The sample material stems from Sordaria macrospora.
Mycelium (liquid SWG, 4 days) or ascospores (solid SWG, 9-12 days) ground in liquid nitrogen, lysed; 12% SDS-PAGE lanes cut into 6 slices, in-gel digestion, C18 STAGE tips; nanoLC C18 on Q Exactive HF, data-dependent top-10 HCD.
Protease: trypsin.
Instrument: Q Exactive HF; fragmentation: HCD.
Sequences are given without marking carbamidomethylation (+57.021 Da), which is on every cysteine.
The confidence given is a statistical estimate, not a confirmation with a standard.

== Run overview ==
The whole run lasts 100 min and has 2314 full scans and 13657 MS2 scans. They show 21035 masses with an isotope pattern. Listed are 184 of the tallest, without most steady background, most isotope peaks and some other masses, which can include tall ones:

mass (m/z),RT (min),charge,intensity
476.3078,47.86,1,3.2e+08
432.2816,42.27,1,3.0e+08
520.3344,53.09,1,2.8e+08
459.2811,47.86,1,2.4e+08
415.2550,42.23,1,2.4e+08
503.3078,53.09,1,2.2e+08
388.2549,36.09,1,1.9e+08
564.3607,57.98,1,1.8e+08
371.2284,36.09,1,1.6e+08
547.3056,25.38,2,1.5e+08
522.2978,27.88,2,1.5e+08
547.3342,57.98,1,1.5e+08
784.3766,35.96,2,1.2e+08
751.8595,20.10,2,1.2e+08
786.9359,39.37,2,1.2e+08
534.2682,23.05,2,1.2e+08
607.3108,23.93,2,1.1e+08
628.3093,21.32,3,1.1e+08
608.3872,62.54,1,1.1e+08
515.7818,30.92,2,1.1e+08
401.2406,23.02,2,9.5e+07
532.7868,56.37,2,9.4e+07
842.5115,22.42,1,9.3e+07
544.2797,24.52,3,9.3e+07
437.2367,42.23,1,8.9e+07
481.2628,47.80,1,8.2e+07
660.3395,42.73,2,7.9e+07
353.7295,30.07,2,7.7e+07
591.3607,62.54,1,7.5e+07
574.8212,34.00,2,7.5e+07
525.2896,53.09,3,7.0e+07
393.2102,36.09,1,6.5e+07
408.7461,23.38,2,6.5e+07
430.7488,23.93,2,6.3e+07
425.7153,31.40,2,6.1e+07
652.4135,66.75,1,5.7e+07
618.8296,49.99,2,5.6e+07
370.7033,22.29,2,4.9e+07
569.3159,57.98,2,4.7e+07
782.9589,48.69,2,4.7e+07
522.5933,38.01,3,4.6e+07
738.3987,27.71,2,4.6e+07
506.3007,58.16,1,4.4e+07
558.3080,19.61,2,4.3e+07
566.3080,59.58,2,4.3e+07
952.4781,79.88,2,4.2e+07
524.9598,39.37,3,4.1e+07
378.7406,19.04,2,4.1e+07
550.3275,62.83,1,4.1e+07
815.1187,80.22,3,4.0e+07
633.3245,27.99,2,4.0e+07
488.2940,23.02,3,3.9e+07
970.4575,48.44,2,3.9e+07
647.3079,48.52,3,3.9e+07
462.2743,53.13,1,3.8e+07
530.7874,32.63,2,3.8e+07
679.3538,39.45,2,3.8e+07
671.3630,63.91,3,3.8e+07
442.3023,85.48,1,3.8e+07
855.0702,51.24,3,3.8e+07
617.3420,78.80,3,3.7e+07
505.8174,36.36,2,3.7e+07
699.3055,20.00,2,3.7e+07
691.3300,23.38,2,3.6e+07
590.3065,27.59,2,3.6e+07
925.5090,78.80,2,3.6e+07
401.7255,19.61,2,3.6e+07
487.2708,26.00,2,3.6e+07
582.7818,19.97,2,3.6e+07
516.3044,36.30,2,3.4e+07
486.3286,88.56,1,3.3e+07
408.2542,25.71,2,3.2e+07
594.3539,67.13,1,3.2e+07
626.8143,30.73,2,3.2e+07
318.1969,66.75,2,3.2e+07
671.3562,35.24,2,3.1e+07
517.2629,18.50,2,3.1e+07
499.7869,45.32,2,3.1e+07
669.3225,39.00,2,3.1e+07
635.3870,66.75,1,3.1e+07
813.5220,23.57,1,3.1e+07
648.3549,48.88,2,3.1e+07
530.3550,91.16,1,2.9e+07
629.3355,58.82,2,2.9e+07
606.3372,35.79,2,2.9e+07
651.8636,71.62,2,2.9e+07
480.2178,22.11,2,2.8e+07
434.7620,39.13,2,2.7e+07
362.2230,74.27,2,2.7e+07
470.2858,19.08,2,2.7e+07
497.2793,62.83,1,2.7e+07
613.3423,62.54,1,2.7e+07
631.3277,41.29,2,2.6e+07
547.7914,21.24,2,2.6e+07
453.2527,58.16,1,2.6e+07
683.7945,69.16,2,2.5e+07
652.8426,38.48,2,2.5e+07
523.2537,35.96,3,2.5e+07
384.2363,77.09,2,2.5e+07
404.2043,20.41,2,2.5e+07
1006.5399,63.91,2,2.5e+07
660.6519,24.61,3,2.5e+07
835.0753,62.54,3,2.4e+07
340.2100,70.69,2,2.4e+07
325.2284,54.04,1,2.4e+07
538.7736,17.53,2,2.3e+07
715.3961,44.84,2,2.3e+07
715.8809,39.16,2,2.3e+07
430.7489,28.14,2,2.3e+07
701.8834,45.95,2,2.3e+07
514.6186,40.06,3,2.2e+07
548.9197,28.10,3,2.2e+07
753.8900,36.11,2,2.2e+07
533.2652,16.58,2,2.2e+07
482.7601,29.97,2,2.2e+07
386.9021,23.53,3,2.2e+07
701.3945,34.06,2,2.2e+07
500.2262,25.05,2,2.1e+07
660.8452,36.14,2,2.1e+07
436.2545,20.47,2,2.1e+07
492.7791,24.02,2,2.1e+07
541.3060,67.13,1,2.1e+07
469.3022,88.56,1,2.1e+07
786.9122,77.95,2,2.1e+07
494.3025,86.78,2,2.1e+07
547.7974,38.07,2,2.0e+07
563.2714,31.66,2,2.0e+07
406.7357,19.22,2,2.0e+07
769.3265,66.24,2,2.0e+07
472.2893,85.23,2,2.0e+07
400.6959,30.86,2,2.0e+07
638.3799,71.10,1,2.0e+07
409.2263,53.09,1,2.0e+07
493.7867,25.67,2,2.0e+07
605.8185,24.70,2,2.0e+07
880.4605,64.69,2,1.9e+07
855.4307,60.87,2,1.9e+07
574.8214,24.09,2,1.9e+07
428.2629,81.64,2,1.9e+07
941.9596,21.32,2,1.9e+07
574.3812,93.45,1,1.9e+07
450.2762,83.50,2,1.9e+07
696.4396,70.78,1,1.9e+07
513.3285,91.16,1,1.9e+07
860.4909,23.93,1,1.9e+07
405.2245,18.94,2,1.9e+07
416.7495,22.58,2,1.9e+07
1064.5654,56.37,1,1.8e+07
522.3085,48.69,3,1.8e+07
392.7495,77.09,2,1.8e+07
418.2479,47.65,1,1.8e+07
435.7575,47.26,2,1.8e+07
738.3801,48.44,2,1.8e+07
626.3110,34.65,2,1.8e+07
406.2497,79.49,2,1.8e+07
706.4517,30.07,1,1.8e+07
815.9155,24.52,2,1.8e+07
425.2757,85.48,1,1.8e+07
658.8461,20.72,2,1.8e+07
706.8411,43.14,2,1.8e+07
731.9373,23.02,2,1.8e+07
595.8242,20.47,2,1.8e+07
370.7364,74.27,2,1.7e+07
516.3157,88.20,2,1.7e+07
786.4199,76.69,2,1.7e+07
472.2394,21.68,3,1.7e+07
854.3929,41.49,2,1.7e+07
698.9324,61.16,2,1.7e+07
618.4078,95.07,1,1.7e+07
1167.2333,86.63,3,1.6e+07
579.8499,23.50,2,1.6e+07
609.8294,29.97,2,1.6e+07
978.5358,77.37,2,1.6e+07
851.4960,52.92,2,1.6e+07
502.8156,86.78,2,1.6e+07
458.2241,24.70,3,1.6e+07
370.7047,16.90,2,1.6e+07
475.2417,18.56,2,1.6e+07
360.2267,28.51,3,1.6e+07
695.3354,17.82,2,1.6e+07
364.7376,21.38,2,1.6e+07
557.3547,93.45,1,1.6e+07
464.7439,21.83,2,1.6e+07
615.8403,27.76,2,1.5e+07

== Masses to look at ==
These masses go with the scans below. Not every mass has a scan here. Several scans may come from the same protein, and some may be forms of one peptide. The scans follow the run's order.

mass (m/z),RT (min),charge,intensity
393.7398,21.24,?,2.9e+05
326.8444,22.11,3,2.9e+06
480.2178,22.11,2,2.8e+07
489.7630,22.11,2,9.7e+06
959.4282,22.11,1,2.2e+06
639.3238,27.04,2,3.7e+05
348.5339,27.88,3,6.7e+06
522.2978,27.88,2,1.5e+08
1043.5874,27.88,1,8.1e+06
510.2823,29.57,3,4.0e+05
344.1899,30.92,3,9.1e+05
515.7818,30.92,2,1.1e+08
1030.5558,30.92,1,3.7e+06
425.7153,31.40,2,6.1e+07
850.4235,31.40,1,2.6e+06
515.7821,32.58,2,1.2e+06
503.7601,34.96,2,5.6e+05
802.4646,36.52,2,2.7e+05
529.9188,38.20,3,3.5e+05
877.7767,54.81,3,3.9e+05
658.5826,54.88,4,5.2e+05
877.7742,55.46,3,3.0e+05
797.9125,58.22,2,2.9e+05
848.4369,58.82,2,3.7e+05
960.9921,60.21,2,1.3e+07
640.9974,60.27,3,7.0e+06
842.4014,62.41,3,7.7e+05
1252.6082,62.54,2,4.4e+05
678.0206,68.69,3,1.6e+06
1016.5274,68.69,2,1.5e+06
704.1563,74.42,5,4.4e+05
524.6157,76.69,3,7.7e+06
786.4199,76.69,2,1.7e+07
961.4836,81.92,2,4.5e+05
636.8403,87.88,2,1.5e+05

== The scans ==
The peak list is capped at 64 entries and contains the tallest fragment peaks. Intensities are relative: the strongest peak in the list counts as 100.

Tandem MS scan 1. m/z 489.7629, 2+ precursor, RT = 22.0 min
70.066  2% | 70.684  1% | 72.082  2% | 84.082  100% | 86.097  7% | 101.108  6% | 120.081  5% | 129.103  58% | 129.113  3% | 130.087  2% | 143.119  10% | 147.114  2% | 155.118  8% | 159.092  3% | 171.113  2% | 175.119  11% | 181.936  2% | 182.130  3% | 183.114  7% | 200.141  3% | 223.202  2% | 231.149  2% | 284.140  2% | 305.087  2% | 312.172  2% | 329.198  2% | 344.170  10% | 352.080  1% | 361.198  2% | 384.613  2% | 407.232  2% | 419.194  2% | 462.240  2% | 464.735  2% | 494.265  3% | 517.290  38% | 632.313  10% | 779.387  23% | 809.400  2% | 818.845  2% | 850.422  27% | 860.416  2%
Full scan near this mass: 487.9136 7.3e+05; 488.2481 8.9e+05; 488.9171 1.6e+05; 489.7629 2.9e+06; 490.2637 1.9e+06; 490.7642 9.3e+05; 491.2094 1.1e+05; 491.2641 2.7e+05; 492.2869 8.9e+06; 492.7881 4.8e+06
Proposed sequence: KAFDGVWR (confident)
Source protein: Aldehyde dehydrogenase (SMACR_08869, A0A8S8ZEQ2)
Annotated peaks:
immonium V	72.08
immonium K-17	84.08
a1	101.11
immonium F	120.08
immonium R	129.11
immonium W	159.09
y1	175.12
b2-18	182.13
b2-17	183.11
b2	200.14
b3-18	329.20
y2-17	344.17
y2	361.20
int FDGV	419.19
b4	462.24
y4	517.29
y5	632.31
y6	779.39
y7	850.42

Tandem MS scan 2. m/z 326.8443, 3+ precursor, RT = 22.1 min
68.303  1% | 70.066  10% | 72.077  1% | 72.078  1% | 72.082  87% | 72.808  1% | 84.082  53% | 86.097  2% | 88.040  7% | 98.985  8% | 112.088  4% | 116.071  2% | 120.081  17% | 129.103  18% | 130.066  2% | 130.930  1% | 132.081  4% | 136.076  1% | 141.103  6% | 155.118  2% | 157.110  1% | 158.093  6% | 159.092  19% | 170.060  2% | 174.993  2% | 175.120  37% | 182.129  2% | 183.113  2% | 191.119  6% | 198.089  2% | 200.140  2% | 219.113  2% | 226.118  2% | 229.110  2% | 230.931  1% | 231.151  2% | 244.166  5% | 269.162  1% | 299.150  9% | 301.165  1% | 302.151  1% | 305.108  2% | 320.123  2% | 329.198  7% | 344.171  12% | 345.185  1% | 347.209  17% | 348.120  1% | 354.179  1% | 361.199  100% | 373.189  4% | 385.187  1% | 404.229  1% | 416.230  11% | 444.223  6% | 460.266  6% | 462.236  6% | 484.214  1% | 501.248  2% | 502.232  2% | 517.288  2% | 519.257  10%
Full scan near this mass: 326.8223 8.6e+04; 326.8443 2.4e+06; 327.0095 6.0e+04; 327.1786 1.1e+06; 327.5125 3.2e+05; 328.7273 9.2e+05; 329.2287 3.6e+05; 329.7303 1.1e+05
The same neutral mass as scan 1, in a different charge state and at about the same time. Recurring here: scan 1's b2, b4, y1, y2 and y4.
Proposed sequence: KAFDGVWR (confident)
Source protein: Aldehyde dehydrogenase (SMACR_08869, A0A8S8ZEQ2)
Annotated peaks:
immonium V	72.08
immonium K-17	84.08
immonium D	88.04
immonium R-17	112.09
immonium F	120.08
y1-18	157.11
y1-17	158.09
immonium W	159.09
y1	175.12
b2-18	182.13
b2-17	183.11
int AF-28	191.12
b2	200.14
int AF	219.11
int FDG	320.12
b3-18	329.20
y2-17	344.17
b3	347.21
y2	361.20
b4-18	444.22
y3	460.27
b4	462.24
b5-18	501.25
b5-17	502.23
y4	517.29
b5	519.26

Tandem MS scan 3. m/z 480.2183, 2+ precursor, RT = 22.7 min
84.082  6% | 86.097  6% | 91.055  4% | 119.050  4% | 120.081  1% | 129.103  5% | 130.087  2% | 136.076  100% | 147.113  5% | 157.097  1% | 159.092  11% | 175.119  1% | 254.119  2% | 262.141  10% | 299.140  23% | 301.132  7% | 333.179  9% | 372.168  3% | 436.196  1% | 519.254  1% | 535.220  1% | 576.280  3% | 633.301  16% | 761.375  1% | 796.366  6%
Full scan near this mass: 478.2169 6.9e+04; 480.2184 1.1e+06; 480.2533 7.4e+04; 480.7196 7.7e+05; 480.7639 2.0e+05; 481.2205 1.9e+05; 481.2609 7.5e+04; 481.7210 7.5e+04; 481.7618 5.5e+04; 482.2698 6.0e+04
Proposed sequence: YYGGWADK (confident)
Source protein: Aldehyde dehydrogenase (SMACR_08869, A0A8S8ZEQ2)
Annotated peaks:
immonium K-17	84.08
y1-18	129.10
y1-17	130.09
immonium Y	136.08
y1	147.11
immonium W	159.09
y2	262.14
a2	299.14
int GGW	301.13
y3	333.18
int GGWA	372.17
y4	519.25
y5	576.28
y6	633.30
y7	796.37

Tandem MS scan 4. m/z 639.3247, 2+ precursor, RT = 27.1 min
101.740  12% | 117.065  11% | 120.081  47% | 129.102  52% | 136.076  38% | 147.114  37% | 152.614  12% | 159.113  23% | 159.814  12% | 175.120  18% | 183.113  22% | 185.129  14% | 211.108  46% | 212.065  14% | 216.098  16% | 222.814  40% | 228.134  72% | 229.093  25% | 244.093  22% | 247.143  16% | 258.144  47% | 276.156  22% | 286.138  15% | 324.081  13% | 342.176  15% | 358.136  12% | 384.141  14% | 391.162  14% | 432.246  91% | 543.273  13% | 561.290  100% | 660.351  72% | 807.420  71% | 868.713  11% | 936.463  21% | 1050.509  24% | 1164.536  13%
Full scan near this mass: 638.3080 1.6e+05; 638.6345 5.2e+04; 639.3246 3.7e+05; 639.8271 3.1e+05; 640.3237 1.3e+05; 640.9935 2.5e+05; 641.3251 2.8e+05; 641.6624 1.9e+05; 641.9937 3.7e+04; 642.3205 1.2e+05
Proposed sequence: INNEFVEGVEK (confident)
Source protein: Aldehyde dehydrogenase (SMACR_08869, A0A8S8ZEQ2)
Annotated peaks:
immonium F	120.08
y1-18	129.10
y1	147.11
b2-17	211.11
int NE-28	216.10
b2	228.13
int NN	229.09
int NE	244.09
int FV	247.14
y2-18	258.14
y2	276.16
int VEG	286.14
b3	342.18
int NNE	358.14
int NEF	391.16
y4	432.25
y5-18	543.27
y5	561.29
y6	660.35
y7	807.42
y8	936.46
y9	1050.51
y10	1164.54

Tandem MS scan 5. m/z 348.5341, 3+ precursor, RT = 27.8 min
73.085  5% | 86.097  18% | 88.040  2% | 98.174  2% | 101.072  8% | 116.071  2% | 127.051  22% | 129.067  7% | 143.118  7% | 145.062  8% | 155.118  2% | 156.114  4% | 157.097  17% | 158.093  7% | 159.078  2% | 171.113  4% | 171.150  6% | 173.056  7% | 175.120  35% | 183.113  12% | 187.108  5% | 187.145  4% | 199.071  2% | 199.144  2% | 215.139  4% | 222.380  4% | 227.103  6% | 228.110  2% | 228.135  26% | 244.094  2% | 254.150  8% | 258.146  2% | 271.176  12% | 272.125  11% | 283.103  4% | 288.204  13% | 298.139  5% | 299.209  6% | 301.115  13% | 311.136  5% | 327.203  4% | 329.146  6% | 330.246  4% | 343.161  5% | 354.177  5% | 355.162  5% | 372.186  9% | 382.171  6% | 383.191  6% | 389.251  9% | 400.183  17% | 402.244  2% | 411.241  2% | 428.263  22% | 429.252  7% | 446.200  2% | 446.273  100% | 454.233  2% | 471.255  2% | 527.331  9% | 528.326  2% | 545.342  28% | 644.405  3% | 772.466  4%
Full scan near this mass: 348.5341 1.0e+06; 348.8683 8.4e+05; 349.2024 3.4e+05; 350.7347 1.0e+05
Proposed sequence: GDVGAVVGTIR (confident)
Source protein: Aldehyde dehydrogenase (SMACR_08869, A0A8S8ZEQ2)
Annotated peaks:
immonium L/I	86.10
immonium D	88.04
int GA-28	101.07
int GA	129.07
int AV-28	143.12
a2	145.06
int VG	157.10
y1-17	158.09
int GT	159.08
int AV	171.11
int VV-28	171.15
b2	173.06
y1	175.12
int TI-28	187.15
int VV	199.14
int TI	215.14
int VGA	228.14
int VGT	258.15
y2-17	271.18
b3	272.13
y2	288.20
b4-18	311.14
int VGAV	327.20
b4	329.15
int DVGA	343.16
a5	372.19
b5-18	382.17
y3	389.25
b5	400.18
y4-18	428.26
y4-17	429.25
y4	446.27
y5-18	527.33
y5	545.34
y6	644.41
y8	772.47

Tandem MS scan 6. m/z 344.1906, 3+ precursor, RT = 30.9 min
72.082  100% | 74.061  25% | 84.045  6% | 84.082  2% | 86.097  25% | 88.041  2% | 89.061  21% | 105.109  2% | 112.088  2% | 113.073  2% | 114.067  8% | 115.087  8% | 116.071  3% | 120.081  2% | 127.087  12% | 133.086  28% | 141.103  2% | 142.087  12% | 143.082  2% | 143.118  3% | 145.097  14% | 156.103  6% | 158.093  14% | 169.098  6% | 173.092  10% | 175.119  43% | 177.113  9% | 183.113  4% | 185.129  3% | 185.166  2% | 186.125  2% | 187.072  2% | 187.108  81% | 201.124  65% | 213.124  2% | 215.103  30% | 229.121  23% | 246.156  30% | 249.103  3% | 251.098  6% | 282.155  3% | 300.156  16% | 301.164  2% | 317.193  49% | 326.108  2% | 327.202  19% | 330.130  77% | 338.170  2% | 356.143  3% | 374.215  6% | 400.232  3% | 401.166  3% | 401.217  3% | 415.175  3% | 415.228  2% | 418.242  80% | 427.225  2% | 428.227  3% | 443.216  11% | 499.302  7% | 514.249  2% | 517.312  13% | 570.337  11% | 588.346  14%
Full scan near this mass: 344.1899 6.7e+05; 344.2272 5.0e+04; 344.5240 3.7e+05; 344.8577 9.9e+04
Proposed sequence: DVDLAVTAAR (confident)
Source protein: Aldehyde dehydrogenase (SMACR_08869, A0A8S8ZEQ2)
Annotated peaks:
immonium V	72.08
immonium T	74.06
immonium L/I	86.10
a1	88.04
immonium R-17	112.09
int AA-28	115.09
int AA	143.08
int TA-28	145.10
y1-17	158.09
int TA	173.09
y1	175.12
int VT-18	183.11
int LA	185.13
a2	187.11
int VT	201.12
b2	215.10
int DL	229.12
y2	246.16
int DLA	300.16
y3	317.19
b3	330.13
y4-18	400.23
y4-17	401.22
y4	418.24
b4	443.22
y5-18	499.30
b5	514.25
y5	517.31
y6-18	570.34
y6	588.35

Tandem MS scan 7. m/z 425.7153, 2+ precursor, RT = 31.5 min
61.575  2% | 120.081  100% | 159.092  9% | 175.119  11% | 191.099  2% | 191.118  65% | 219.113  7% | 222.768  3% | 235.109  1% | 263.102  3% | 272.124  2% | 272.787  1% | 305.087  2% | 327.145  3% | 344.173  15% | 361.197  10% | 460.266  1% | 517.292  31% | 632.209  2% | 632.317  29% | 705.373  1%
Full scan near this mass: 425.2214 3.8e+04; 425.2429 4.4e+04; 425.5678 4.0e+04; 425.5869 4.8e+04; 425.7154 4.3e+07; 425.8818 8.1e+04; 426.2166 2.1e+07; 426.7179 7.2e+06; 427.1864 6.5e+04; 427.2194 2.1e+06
Relative to scan 2, the neutral mass is about 128.10 Da lighter. The peaks in common include scan 2's y1, y2, y3 and y4. Shifted by that mass: that scan's b3 to 219.11 (b2 here).
Proposed sequence: AFDGVWR (confident)
Source protein: Aldehyde dehydrogenase (SMACR_08869, A0A8S8ZEQ2)
Annotated peaks:
immonium F	120.08
immonium W	159.09
y1	175.12
a2	191.12
b2	219.11
int FD-28	235.11
int FD	263.10
int DGV	272.12
y2-17	344.17
y2	361.20
y3	460.27
y4	517.29
y5	632.32

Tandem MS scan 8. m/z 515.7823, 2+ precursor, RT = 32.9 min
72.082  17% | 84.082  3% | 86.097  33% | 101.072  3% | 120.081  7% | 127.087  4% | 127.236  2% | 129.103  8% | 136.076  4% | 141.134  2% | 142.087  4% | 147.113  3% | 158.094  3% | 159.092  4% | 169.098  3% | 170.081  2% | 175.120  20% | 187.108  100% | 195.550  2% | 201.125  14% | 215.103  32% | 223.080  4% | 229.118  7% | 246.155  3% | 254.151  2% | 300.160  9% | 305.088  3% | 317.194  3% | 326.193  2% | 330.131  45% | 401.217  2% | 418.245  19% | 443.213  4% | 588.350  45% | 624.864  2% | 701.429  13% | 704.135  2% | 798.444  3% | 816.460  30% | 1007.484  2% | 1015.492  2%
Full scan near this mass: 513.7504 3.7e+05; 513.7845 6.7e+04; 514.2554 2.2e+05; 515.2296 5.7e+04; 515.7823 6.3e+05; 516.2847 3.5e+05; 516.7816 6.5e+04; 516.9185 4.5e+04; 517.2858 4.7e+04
The same neutral mass as scan 6, in a different charge state, but 2 min later. Shared peaks include scan 6's b2, b3, b4, y1, y2, y3, y4 and y6.
Proposed sequence: DVDLAVTAAR (confident)
Source protein: Aldehyde dehydrogenase (SMACR_08869, A0A8S8ZEQ2)
Annotated peaks:
immonium V	72.08
immonium L/I	86.10
y1-17	158.09
y1	175.12
a2	187.11
int VT	201.13
b2	215.10
int DL	229.12
y2	246.16
y3	317.19
b3	330.13
y4-17	401.22
y4	418.25
b4	443.21
y6	588.35
y7	701.43
y8-18	798.44
y8	816.46

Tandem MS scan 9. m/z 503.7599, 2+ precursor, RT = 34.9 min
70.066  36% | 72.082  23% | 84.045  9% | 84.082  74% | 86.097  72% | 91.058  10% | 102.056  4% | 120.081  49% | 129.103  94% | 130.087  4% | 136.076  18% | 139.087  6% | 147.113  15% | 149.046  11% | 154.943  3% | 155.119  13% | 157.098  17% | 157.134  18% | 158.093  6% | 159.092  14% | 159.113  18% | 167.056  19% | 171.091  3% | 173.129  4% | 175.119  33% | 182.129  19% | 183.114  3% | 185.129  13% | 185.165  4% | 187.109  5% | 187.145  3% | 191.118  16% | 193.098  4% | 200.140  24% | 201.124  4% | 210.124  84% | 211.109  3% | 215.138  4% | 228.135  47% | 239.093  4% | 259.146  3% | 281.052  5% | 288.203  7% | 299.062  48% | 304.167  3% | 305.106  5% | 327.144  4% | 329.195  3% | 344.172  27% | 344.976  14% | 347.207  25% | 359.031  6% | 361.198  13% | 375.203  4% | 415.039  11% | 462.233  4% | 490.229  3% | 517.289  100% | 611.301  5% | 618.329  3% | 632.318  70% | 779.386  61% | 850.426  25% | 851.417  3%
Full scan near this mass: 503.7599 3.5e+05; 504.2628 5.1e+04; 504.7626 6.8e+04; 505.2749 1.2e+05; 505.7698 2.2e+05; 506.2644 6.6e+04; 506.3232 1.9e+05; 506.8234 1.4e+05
Against scan 1, this peptide measures about 27.99 Da heavier. Shared peaks include that scan's y1, y2, y4, y5, y6 and y7. Moved by the same mass: that scan's b2 to 228.14, b4 to 490.23.
Proposed sequence: (+27.99)-KAFDGVWR (fairly confident)
Source protein: Aldehyde dehydrogenase (SMACR_08869, A0A8S8ZEQ2)
Annotated peaks:
immonium V	72.08
immonium K-17	84.08
immonium F	120.08
a1	129.10
b1	157.10
y1-17	158.09
immonium W	159.09
y1	175.12
a2	200.14
b2-18	210.12
b2-17	211.11
b2	228.14
y4^2	259.15
y2-17	344.17
a3	347.21
y2	361.20
b3	375.20
a4	462.23
b4	490.23
y4	517.29
y5	632.32
y6	779.39
y7	850.43

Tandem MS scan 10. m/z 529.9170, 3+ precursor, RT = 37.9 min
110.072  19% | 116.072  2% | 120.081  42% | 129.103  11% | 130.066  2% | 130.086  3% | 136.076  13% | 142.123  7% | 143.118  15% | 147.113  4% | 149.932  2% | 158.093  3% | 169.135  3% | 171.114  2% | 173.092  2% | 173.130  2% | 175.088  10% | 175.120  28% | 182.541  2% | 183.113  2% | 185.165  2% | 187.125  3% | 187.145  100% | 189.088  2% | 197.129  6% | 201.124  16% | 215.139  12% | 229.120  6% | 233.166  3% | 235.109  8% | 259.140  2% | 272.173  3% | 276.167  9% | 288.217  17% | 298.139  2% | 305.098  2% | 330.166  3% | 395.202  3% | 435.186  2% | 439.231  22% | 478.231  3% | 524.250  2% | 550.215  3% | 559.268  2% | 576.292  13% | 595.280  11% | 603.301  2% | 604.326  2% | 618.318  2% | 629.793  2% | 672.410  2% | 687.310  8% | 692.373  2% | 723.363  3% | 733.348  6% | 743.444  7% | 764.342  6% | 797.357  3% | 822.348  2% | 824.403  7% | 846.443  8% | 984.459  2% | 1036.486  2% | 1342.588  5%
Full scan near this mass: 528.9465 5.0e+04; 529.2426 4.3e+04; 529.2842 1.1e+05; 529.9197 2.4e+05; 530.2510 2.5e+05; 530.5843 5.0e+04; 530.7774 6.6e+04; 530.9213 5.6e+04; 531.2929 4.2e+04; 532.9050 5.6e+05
Proposed sequence: TIDISPDTFHYTR, carrying a sodium ion in place of a proton (+21.982 Da) at an undetermined site (fairly confident)
Source protein: Aldehyde dehydrogenase (SMACR_08869, A0A8S8ZEQ2)
Annotated peaks:
immonium H	110.07
immonium F	120.08
immonium Y	136.08
y1-17	158.09
int IS-28	173.13
y1	175.12
int IS-18	183.11
a2	187.15
b2-18	197.13
int IS	201.12
b2	215.14
int ID	229.12
y2-17	259.14
y2	276.17
b3	330.17
int ISPD(+21.98)	435.19
y3	439.23
prec-17^3	524.25
y4-17	559.27
y4	576.29
y10^2	629.79
y11^2	687.31
y5	723.36
b7	764.34
y6	824.40

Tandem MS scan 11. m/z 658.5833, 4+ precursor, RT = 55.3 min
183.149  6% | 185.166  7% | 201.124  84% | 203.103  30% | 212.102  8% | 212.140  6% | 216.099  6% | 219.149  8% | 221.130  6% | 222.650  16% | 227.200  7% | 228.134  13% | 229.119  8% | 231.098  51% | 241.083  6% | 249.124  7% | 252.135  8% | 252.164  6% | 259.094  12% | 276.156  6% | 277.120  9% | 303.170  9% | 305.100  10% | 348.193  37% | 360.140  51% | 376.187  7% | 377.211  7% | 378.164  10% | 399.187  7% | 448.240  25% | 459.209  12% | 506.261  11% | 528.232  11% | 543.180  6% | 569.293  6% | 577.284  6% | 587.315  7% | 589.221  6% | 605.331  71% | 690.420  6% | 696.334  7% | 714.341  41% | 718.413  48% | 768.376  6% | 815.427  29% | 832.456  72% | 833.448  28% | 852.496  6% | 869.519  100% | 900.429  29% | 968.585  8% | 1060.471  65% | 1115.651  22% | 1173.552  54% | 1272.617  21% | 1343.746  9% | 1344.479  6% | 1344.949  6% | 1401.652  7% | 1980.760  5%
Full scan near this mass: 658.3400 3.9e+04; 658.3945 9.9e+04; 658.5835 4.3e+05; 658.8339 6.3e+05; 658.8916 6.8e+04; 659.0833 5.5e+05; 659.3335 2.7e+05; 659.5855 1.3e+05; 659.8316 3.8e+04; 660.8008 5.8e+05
Proposed sequence: KTFEVINPATEEVICSVHEATEK (confident)
Source protein: Aldehyde dehydrogenase (SMACR_08869, A0A8S8ZEQ2)
Annotated peaks:
int EV-28	201.12
int TE-28	203.10
int NP	212.10
b2-18	212.14
int TF-28	221.13
int IN	228.13
int EV	229.12
int TE	231.10
int EE-18	241.08
int TF	249.12
int EE	259.09
y2	276.16
int FE	277.12
b5^2	303.17
int TEE	360.14
int FEV	376.19
int TFE	378.16
int PATE	399.19
y4	448.24
int TEEV	459.21
b4	506.26
int PATEE	528.23
y5	577.28
b5-18	587.32
b5	605.33
a6	690.42
y6-18	696.33
y6	714.34
b6	718.41
b7-17	815.43
b7	832.46
y8	900.43
y9	1060.47
y10	1173.55
y11	1272.62
y12	1401.65

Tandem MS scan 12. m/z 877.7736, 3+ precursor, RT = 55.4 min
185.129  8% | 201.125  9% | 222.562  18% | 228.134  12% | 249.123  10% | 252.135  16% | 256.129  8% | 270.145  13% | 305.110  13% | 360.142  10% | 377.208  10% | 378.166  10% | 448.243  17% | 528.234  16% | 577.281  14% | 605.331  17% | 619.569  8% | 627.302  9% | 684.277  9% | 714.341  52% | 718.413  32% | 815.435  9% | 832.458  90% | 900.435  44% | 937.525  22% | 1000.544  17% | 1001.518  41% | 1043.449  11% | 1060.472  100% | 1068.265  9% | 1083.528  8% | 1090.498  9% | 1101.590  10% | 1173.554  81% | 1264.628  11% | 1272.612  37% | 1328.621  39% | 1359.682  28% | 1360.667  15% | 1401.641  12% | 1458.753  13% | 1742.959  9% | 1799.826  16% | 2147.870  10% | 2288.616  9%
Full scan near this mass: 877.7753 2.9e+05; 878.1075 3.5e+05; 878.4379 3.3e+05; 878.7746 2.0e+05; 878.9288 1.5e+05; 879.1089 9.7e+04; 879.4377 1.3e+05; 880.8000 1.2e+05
The same neutral mass as scan 11, in a different charge state and at about the same time. Shared peaks include that scan's y4, y5, y6, y8, y9, y10, y11 and y12.
Proposed sequence: KTFEVINPATEEVICSVHEATEK (confident)
Source protein: Aldehyde dehydrogenase (SMACR_08869, A0A8S8ZEQ2)
Annotated peaks:
int IN	228.13
int TF	249.12
int PAT-18	252.14
int PAT	270.15
int TEE	360.14
y3	377.21
int TFE	378.17
y4	448.24
y5	577.28
b5	605.33
int PATEEV	627.30
y6	714.34
b6	718.41
b7-17	815.44
b7	832.46
y8	900.44
b9	1000.54
y9-17	1043.45
y9	1060.47
b19-18^2	1083.53
b10	1101.59
y10	1173.55
y11	1272.61
b12	1359.68
y12	1401.64
b13	1458.75
y16	1799.83

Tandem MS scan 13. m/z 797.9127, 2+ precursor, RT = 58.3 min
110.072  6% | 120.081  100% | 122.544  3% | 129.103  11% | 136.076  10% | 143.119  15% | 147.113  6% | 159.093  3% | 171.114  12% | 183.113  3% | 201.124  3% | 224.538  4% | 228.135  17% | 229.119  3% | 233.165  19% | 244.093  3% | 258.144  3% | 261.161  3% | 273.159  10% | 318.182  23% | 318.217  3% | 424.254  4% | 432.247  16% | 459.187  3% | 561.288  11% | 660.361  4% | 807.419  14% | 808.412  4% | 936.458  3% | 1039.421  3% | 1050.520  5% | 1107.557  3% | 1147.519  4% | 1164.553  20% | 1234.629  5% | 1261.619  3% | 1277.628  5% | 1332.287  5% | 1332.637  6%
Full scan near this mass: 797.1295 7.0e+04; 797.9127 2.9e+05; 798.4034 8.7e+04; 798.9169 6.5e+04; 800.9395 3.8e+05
Relative to scan 4, the neutral mass is about 317.18 Da heavier. The peaks in common include scan 4's y1, y4, y5, y6, y7, y8, y9 and y10.
Proposed sequence: GLFINNEFVEGVEK (confident)
Source protein: Aldehyde dehydrogenase (SMACR_08869, A0A8S8ZEQ2)
Annotated peaks:
immonium F	120.08
y1-18	129.10
a2	143.12
y1	147.11
b2	171.11
int VE-28	201.12
int IN	228.14
int VE	229.12
int LF-28	233.17
int NE	244.09
y2-18	258.14
int LF	261.16
b3	318.18
y4	432.25
y5	561.29
y6	660.36
y7	807.42
y8	936.46
y9	1050.52
y10-17	1147.52
y10	1164.55
y11	1277.63

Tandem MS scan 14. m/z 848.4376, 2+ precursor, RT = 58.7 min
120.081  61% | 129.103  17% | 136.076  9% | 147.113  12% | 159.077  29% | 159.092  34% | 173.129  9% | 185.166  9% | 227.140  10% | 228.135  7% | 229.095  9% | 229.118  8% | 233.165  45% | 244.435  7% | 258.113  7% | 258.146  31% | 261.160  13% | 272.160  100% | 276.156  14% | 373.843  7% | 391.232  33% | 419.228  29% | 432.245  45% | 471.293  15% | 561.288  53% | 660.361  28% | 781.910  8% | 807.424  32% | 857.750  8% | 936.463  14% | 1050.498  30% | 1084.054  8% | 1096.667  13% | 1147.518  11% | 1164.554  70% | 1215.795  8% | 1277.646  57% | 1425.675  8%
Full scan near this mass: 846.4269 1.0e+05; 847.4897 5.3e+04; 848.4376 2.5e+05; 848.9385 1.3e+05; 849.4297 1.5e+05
Relative to scan 13, the neutral mass is about 101.05 Da heavier. Shared peaks include scan 13's y4, y5, y6, y7, y8, y9, y10 and y11. Moved by the same mass: that scan's b2 to 272.16 (b3 here), b3 to 419.23 (b4 here).
Proposed sequence: TGLFINNEFVEGVEK (confident)
Source protein: Aldehyde dehydrogenase (SMACR_08869, A0A8S8ZEQ2)
Annotated peaks:
immonium F	120.08
y1-18	129.10
y1	147.11
b2	159.08
int IN	228.14
int NN	229.10
int VE	229.12
int LF-28	233.17
y2-18	258.15
int LF	261.16
b3	272.16
y2	276.16
a4	391.23
b4	419.23
y4	432.25
y5	561.29
y6	660.36
y7	807.42
y8	936.46
y9	1050.50
y10-17	1147.52
y10	1164.55
y11	1277.65

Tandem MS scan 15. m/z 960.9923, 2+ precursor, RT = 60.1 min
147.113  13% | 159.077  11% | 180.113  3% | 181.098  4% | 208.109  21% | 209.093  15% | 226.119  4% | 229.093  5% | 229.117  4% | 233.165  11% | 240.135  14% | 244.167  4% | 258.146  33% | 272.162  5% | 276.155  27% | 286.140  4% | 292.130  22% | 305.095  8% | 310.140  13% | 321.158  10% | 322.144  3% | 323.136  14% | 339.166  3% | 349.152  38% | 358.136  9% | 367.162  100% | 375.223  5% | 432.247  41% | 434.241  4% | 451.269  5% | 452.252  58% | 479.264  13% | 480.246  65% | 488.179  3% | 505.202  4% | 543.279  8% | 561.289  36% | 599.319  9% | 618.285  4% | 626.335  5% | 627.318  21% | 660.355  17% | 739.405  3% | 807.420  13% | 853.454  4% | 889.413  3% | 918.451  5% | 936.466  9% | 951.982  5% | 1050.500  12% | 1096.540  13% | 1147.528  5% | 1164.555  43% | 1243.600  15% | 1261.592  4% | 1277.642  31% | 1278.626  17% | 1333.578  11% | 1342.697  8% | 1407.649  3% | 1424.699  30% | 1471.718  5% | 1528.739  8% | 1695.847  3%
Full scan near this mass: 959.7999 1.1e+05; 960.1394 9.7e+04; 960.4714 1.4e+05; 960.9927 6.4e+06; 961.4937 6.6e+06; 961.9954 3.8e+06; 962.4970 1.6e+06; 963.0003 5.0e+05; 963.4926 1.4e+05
Compared with scan 14, the neutral mass is about 225.11 Da heavier. Shared peaks include scan 14's y4, y5, y6, y7, y8, y9, y10 and y11.
Proposed sequence: QPTGLFINNEFVEGVEK (confident)
Source protein: Aldehyde dehydrogenase (SMACR_08869, A0A8S8ZEQ2)
Annotated peaks:
y1	147.11
int TG	159.08
b2-18	208.11
b2-17	209.09
b2	226.12
int NN	229.09
int VE	229.12
y2-18	258.15
int TGL	272.16
y2	276.16
int VEG	286.14
b3-17	310.14
int NNE	358.14
b4-17	367.16
y3	375.22
y4	432.25
b5-18	479.26
b5-17	480.25
int NNEF	505.20
y5-18	543.28
y5	561.29
b6-18	626.34
b6-17	627.32
y6	660.36
b7-18	739.41
y7	807.42
b8-18	853.45
y8-18	918.45
y8	936.47
prec-18^2	951.98
y9	1050.50
b10-18	1096.54
y10-17	1147.53
y10	1164.56
b11-18	1243.60
y11	1277.64
b12-18	1342.70
y12	1424.70
b13-18	1471.72
b14-18	1528.74
y15	1695.85

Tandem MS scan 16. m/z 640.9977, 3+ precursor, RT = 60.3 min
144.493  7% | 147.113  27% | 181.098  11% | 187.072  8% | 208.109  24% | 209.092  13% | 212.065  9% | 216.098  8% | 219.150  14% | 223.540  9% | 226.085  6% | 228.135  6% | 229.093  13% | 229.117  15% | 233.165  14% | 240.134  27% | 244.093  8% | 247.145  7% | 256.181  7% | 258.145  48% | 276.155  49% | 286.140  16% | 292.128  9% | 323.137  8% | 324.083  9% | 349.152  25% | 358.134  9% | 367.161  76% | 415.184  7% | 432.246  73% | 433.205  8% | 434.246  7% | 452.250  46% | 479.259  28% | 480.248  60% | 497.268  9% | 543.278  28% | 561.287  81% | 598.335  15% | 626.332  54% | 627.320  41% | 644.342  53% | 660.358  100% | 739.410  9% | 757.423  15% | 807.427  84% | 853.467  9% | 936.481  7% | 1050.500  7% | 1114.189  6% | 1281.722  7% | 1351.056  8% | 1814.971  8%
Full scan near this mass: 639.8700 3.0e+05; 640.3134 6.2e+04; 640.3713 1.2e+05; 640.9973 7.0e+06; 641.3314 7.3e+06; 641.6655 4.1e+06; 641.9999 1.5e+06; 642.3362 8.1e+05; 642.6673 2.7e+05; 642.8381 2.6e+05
The same neutral mass as scan 15, in a different charge state and at about the same time. Recurring here: that scan's y1, y2, y4, y5, y6, y7, y8 and y9.
Proposed sequence: QPTGLFINNEFVEGVEK (confident)
Source protein: Aldehyde dehydrogenase (SMACR_08869, A0A8S8ZEQ2)
Annotated peaks:
y1	147.11
int EG	187.07
b2-18	208.11
b2-17	209.09
int NE-28	216.10
int FV-28	219.15
int NE-18	226.09
int IN	228.14
int NN	229.09
int VE	229.12
int NE	244.09
int FV	247.15
y2-18	258.15
y2	276.16
int VEG	286.14
int NNE	358.13
b4-17	367.16
int EGVE	415.18
y4	432.25
int FVEG	433.21
b5-18	479.26
b5-17	480.25
b5	497.27
y5-18	543.28
y5	561.29
b6-18	626.33
b6-17	627.32
b6	644.34
y6	660.36
b7-18	739.41
b7	757.42
y7	807.43
b8-18	853.47
y8	936.48
y9	1050.50

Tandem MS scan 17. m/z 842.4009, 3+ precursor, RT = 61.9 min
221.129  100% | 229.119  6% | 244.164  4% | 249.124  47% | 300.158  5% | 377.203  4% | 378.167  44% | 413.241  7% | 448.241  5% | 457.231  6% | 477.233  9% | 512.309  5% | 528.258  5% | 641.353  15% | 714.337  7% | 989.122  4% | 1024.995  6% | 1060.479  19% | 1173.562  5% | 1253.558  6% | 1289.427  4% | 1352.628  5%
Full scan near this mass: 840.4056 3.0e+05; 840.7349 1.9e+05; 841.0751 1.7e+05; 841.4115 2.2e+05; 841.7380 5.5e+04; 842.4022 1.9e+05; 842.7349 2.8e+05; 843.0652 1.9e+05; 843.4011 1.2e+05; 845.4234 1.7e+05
Proposed sequence: TFEVINPATEEVICSVHEATEK with a sodium ion in place of a proton (+21.982 Da); the site is not settled (tentative)
Source protein: Aldehyde dehydrogenase (SMACR_08869, A0A8S8ZEQ2), if the peptide is right
Annotated peaks:
a2	221.13
int EV	229.12
b2	249.12
y3	377.20
b3	378.17
y4	448.24
b4	477.23
y6	714.34
y18^2	1025.00
y9	1060.48
y10	1173.56
b11	1253.56
b12	1352.63

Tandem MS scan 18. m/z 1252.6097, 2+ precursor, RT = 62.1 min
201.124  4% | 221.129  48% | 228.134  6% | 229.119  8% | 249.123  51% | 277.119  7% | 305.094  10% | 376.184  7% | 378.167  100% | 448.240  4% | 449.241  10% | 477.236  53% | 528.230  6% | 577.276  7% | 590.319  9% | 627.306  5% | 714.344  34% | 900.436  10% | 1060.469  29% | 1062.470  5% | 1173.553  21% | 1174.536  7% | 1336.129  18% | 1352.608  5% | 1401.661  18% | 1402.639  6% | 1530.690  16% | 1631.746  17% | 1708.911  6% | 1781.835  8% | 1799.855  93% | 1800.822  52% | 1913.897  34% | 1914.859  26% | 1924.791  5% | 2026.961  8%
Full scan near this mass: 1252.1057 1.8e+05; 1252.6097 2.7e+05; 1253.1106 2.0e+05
Proposed sequence: TFEVINPATEEVICSVHEATEK as its M+1 isotope (confident)
Source protein: Aldehyde dehydrogenase (SMACR_08869, A0A8S8ZEQ2)
Annotated peaks:
int EV-28	201.12
a2	221.13
int IN	228.13
int EV	229.12
b2	249.12
int FE	277.12
int FEV	376.18
b3	378.17
y4	448.24
a4	449.24
b4	477.24
int PATEE	528.23
y5	577.28
b5	590.32
y6	714.34
y8	900.44
y9	1060.47
y10	1173.55
y12	1401.66
y13	1530.69
y14	1631.75
y16-18	1781.84
y16	1799.86
y17	1913.90
y18	2026.96

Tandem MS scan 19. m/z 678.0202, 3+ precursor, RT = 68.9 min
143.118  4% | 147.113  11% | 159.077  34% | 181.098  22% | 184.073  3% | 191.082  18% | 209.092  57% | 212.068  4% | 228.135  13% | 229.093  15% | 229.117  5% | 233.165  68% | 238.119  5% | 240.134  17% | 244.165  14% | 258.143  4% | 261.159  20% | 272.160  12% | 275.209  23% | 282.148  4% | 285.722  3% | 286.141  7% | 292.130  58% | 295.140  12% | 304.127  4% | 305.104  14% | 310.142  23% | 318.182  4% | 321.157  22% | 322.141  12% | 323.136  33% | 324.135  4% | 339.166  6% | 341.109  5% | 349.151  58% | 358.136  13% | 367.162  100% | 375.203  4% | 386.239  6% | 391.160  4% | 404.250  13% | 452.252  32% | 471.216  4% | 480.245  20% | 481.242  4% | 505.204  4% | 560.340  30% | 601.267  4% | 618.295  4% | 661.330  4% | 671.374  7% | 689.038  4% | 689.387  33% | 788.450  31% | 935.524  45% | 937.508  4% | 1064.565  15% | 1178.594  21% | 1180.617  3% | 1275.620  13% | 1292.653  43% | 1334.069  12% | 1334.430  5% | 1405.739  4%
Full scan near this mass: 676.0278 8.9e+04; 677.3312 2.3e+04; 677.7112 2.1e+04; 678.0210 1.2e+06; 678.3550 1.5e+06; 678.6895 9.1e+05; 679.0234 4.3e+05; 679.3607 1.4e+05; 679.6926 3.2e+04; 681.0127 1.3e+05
Proposed sequence: (-17.03)-QPTGLFINNEFVEGVEKK (confident)
Source protein: Aldehyde dehydrogenase (SMACR_08869, A0A8S8ZEQ2)
Annotated peaks:
y1	147.11
int TG	159.08
a2	181.10
b2-18	191.08
b2	209.09
int IN	228.14
int NN	229.09
int VE	229.12
int LF-28	233.17
int EK-18	240.13
int EK	258.14
int LF	261.16
y5-17^2	272.16
y2	275.21
a3	282.15
int VEG	286.14
b3-18	292.13
b3	310.14
int GLF	318.18
a4	339.17
b4-18	349.15
int NNE	358.14
b4	367.16
int FIN	375.20
y3-18	386.24
int NEF	391.16
y3	404.25
a5	452.25
b5	480.25
int NNEF	505.20
y5	560.34
y6-18	671.37
y6	689.39
y7	788.45
y8	935.52
y9	1064.57
y10	1178.59
y11-17	1275.62
y11	1292.65
y12	1405.74

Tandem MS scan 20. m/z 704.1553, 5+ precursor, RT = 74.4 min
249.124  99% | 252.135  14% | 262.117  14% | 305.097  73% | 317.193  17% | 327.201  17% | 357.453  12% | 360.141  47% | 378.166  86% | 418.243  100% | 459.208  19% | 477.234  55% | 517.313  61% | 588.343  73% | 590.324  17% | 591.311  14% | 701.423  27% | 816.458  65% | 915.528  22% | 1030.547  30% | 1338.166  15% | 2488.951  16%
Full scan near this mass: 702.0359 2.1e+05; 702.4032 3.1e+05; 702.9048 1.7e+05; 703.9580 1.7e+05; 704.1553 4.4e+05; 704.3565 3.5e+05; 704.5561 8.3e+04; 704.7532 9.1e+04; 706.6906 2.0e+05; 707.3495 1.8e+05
Proposed sequence: TFEVINPATEEVICSVHEATEKDVDLAVTAAR as its M+2 isotope (leaning); TFEVIN(+0.98)PATEEVICSVHEATEKDVDLAVTAAR as its M+1 isotope (doubtful)
Source protein: Aldehyde dehydrogenase (SMACR_08869, A0A8S8ZEQ2)
Annotated peaks for the leading candidate:
b2	249.12
y3	317.19
int VIN	327.20
int TEE	360.14
b3	378.17
y4	418.24
int TEEV	459.21
b4	477.23
y5	517.31
y6	588.34
b5	590.32
y7	701.42
y8	816.46
y9	915.53
y10	1030.55

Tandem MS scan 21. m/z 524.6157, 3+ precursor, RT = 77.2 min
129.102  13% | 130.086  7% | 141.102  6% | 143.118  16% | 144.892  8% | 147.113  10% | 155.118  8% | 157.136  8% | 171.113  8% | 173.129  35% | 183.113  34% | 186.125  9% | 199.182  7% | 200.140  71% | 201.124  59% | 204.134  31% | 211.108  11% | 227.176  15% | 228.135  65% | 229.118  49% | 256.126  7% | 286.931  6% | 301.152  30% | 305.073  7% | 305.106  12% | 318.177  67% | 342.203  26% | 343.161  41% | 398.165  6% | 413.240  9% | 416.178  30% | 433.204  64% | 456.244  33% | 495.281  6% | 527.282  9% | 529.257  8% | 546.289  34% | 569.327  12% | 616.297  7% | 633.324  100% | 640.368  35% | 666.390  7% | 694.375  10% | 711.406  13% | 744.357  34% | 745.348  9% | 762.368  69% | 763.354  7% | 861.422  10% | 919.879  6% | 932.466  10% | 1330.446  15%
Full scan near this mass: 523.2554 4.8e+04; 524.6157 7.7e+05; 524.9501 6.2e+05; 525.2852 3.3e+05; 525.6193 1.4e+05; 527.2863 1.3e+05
Proposed sequence: NLDLLAAVESLDNGK (confident)
Source protein: Aldehyde dehydrogenase (SMACR_08869, A0A8S8ZEQ2)
Annotated peaks:
y1-18	129.10
y1-17	130.09
int AV-28	143.12
y1	147.11
int AV	171.11
int SL-28	173.13
int SL-18	183.11
y2-18	186.13
int LL-28	199.18
a2	200.14
int SL	201.12
y2	204.13
b2-17	211.11
int LL	227.18
b2	228.14
int LD	229.12
y3-17	301.15
y3	318.18
int LDL	342.20
b3	343.16
int DLLA	413.24
y4-17	416.18
y4	433.20
b4	456.24
y5-17	529.26
y5	546.29
b5	569.33
y6-17	616.30
y6	633.32
b6	640.37
b7-17	694.38
b7	711.41
y7-18	744.36
y7	762.37
y8	861.42
y9	932.47

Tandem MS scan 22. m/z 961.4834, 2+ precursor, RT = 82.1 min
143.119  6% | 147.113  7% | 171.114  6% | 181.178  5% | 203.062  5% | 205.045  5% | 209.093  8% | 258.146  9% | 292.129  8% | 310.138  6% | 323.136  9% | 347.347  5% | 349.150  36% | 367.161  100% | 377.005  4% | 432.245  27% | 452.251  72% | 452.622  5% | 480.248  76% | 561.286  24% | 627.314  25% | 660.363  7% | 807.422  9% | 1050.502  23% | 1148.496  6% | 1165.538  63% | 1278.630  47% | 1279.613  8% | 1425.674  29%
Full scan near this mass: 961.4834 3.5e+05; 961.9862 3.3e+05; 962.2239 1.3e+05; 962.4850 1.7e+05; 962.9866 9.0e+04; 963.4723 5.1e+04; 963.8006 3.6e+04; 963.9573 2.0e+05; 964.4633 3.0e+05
Against scan 16, this peptide measures about 0.98 Da heavier. The peaks in common include scan 16's y1, y4, y5, y6, y7 and y9.
Proposed sequence: QPTGLFIN(+0.98)NEFVEGVEK (fairly confident)
Source protein: Aldehyde dehydrogenase (SMACR_08869, A0A8S8ZEQ2)
Annotated peaks:
int GL-28	143.12
y1	147.11
int GL	171.11
b2-17	209.09
y2-18	258.15
b3-17	310.14
b4-17	367.16
y4	432.25
b5-17	480.25
y5	561.29
b6-17	627.31
y6	660.36
y7	807.42
y9	1050.50
y10-17	1148.50
y10	1165.54
y11	1278.63
y12	1425.67

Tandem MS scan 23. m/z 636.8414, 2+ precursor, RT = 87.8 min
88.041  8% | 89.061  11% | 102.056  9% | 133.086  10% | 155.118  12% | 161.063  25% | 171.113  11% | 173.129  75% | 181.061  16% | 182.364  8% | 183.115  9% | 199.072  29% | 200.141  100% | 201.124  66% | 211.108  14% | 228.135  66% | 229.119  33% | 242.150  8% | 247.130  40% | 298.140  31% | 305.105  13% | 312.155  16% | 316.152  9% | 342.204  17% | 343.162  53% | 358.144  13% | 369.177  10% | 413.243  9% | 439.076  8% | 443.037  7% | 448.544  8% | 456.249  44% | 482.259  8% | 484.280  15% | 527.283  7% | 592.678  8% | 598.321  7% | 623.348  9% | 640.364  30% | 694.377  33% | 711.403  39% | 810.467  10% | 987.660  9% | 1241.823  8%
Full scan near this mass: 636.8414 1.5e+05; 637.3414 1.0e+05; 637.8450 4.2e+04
Relative to scan 21, the neutral mass is about 299.16 Da lighter. Shared peaks include that scan's b2, b3, b4, b6 and b7. Moved by the same mass: that scan's y5 to 247.13 (y2 here).
Proposed sequence: NLDLLAAVESLD (confident)
Source protein: Aldehyde dehydrogenase (SMACR_08869, A0A8S8ZEQ2)
Annotated peaks:
immonium D	88.04
immonium E	102.06
int AV	171.11
int SL-28	173.13
int SL-18	183.12
a2	200.14
int SL	201.12
b2-17	211.11
b2	228.14
y2-18	229.12
int AAV	242.15
y2	247.13
y3-18	316.15
int LDL	342.20
b3	343.16
int DLLA	413.24
b4	456.25
b6-17	623.35
b6	640.36
b7-17	694.38
b7	711.40
b8	810.47

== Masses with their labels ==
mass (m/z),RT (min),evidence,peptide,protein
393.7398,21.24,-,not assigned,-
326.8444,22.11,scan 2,KAFDGVWR,Aldehyde dehydrogenase (A0A8S8ZEQ2)
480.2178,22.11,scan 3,YYGGWADK,Aldehyde dehydrogenase (A0A8S8ZEQ2)
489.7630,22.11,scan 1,KAFDGVWR,Aldehyde dehydrogenase (A0A8S8ZEQ2)
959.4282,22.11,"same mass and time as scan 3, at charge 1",YYGGWADK,Aldehyde dehydrogenase (A0A8S8ZEQ2)
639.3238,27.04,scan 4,INNEFVEGVEK,Aldehyde dehydrogenase (A0A8S8ZEQ2)
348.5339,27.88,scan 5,GDVGAVVGTIR,Aldehyde dehydrogenase (A0A8S8ZEQ2)
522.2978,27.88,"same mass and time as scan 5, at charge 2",GDVGAVVGTIR,Aldehyde dehydrogenase (A0A8S8ZEQ2)
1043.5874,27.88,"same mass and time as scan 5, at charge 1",GDVGAVVGTIR,Aldehyde dehydrogenase (A0A8S8ZEQ2)
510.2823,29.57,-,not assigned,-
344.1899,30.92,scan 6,DVDLAVTAAR,Aldehyde dehydrogenase (A0A8S8ZEQ2)
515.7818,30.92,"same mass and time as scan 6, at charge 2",DVDLAVTAAR,Aldehyde dehydrogenase (A0A8S8ZEQ2)
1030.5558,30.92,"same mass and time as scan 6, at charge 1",DVDLAVTAAR,Aldehyde dehydrogenase (A0A8S8ZEQ2)
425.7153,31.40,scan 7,AFDGVWR,Aldehyde dehydrogenase (A0A8S8ZEQ2)
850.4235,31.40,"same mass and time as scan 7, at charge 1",AFDGVWR,Aldehyde dehydrogenase (A0A8S8ZEQ2)
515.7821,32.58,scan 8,DVDLAVTAAR,Aldehyde dehydrogenase (A0A8S8ZEQ2)
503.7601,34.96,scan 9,(+27.99)-KAFDGVWR,Aldehyde dehydrogenase (A0A8S8ZEQ2)
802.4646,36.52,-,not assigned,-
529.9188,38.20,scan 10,TIDISPDTFHYTR + a sodium ion in place of a proton (+21.982 Da) (site open),Aldehyde dehydrogenase (A0A8S8ZEQ2)
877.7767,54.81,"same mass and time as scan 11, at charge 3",KTFEVINPATEEVICSVHEATEK,Aldehyde dehydrogenase (A0A8S8ZEQ2)
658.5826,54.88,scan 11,KTFEVINPATEEVICSVHEATEK,Aldehyde dehydrogenase (A0A8S8ZEQ2)
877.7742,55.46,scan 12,KTFEVINPATEEVICSVHEATEK,Aldehyde dehydrogenase (A0A8S8ZEQ2)
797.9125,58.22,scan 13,GLFINNEFVEGVEK,Aldehyde dehydrogenase (A0A8S8ZEQ2)
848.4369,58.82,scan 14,TGLFINNEFVEGVEK,Aldehyde dehydrogenase (A0A8S8ZEQ2)
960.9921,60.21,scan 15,QPTGLFINNEFVEGVEK,Aldehyde dehydrogenase (A0A8S8ZEQ2)
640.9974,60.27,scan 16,QPTGLFINNEFVEGVEK,Aldehyde dehydrogenase (A0A8S8ZEQ2)
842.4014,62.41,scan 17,TFEVINPATEEVICSVHEATEK with a sodium ion in place of a proton (+21.982 Da) (unlocalised) (only a guess),"Aldehyde dehydrogenase (A0A8S8ZEQ2), if the peptide is right"
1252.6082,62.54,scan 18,TFEVINPATEEVICSVHEATEK as its M+1 isotope,Aldehyde dehydrogenase (A0A8S8ZEQ2)
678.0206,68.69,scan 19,(-17.03)-QPTGLFINNEFVEGVEKK,Aldehyde dehydrogenase (A0A8S8ZEQ2)
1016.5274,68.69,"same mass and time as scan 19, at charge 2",(-17.03)-QPTGLFINNEFVEGVEKK,Aldehyde dehydrogenase (A0A8S8ZEQ2)
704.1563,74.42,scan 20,TFEVINPATEEVICSVHEATEKDVDLAVTAAR as its M+2 isotope (uncertain),Aldehyde dehydrogenase (A0A8S8ZEQ2)
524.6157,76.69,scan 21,NLDLLAAVESLDNGK,Aldehyde dehydrogenase (A0A8S8ZEQ2)
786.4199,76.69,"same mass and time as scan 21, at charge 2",NLDLLAAVESLDNGK,Aldehyde dehydrogenase (A0A8S8ZEQ2)
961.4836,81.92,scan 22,QPTGLFIN(+0.98)NEFVEGVEK,Aldehyde dehydrogenase (A0A8S8ZEQ2)
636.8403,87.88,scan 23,NLDLLAAVESLD,Aldehyde dehydrogenase (A0A8S8ZEQ2)

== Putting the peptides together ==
- Scans 1, 2, 3, 4, 5, 6, 7, 8, 9, 10, 11, 12, 13, 14, 15, 16, 18, 19, 20, 21, 22 and 23: 16 peptides of Aldehyde dehydrogenase (SMACR_08869, A0A8S8ZEQ2). These scans cover residues 19-76, 97-111, 118-136 and 141-153 of its 494 residues. Scan 17 may belong here too.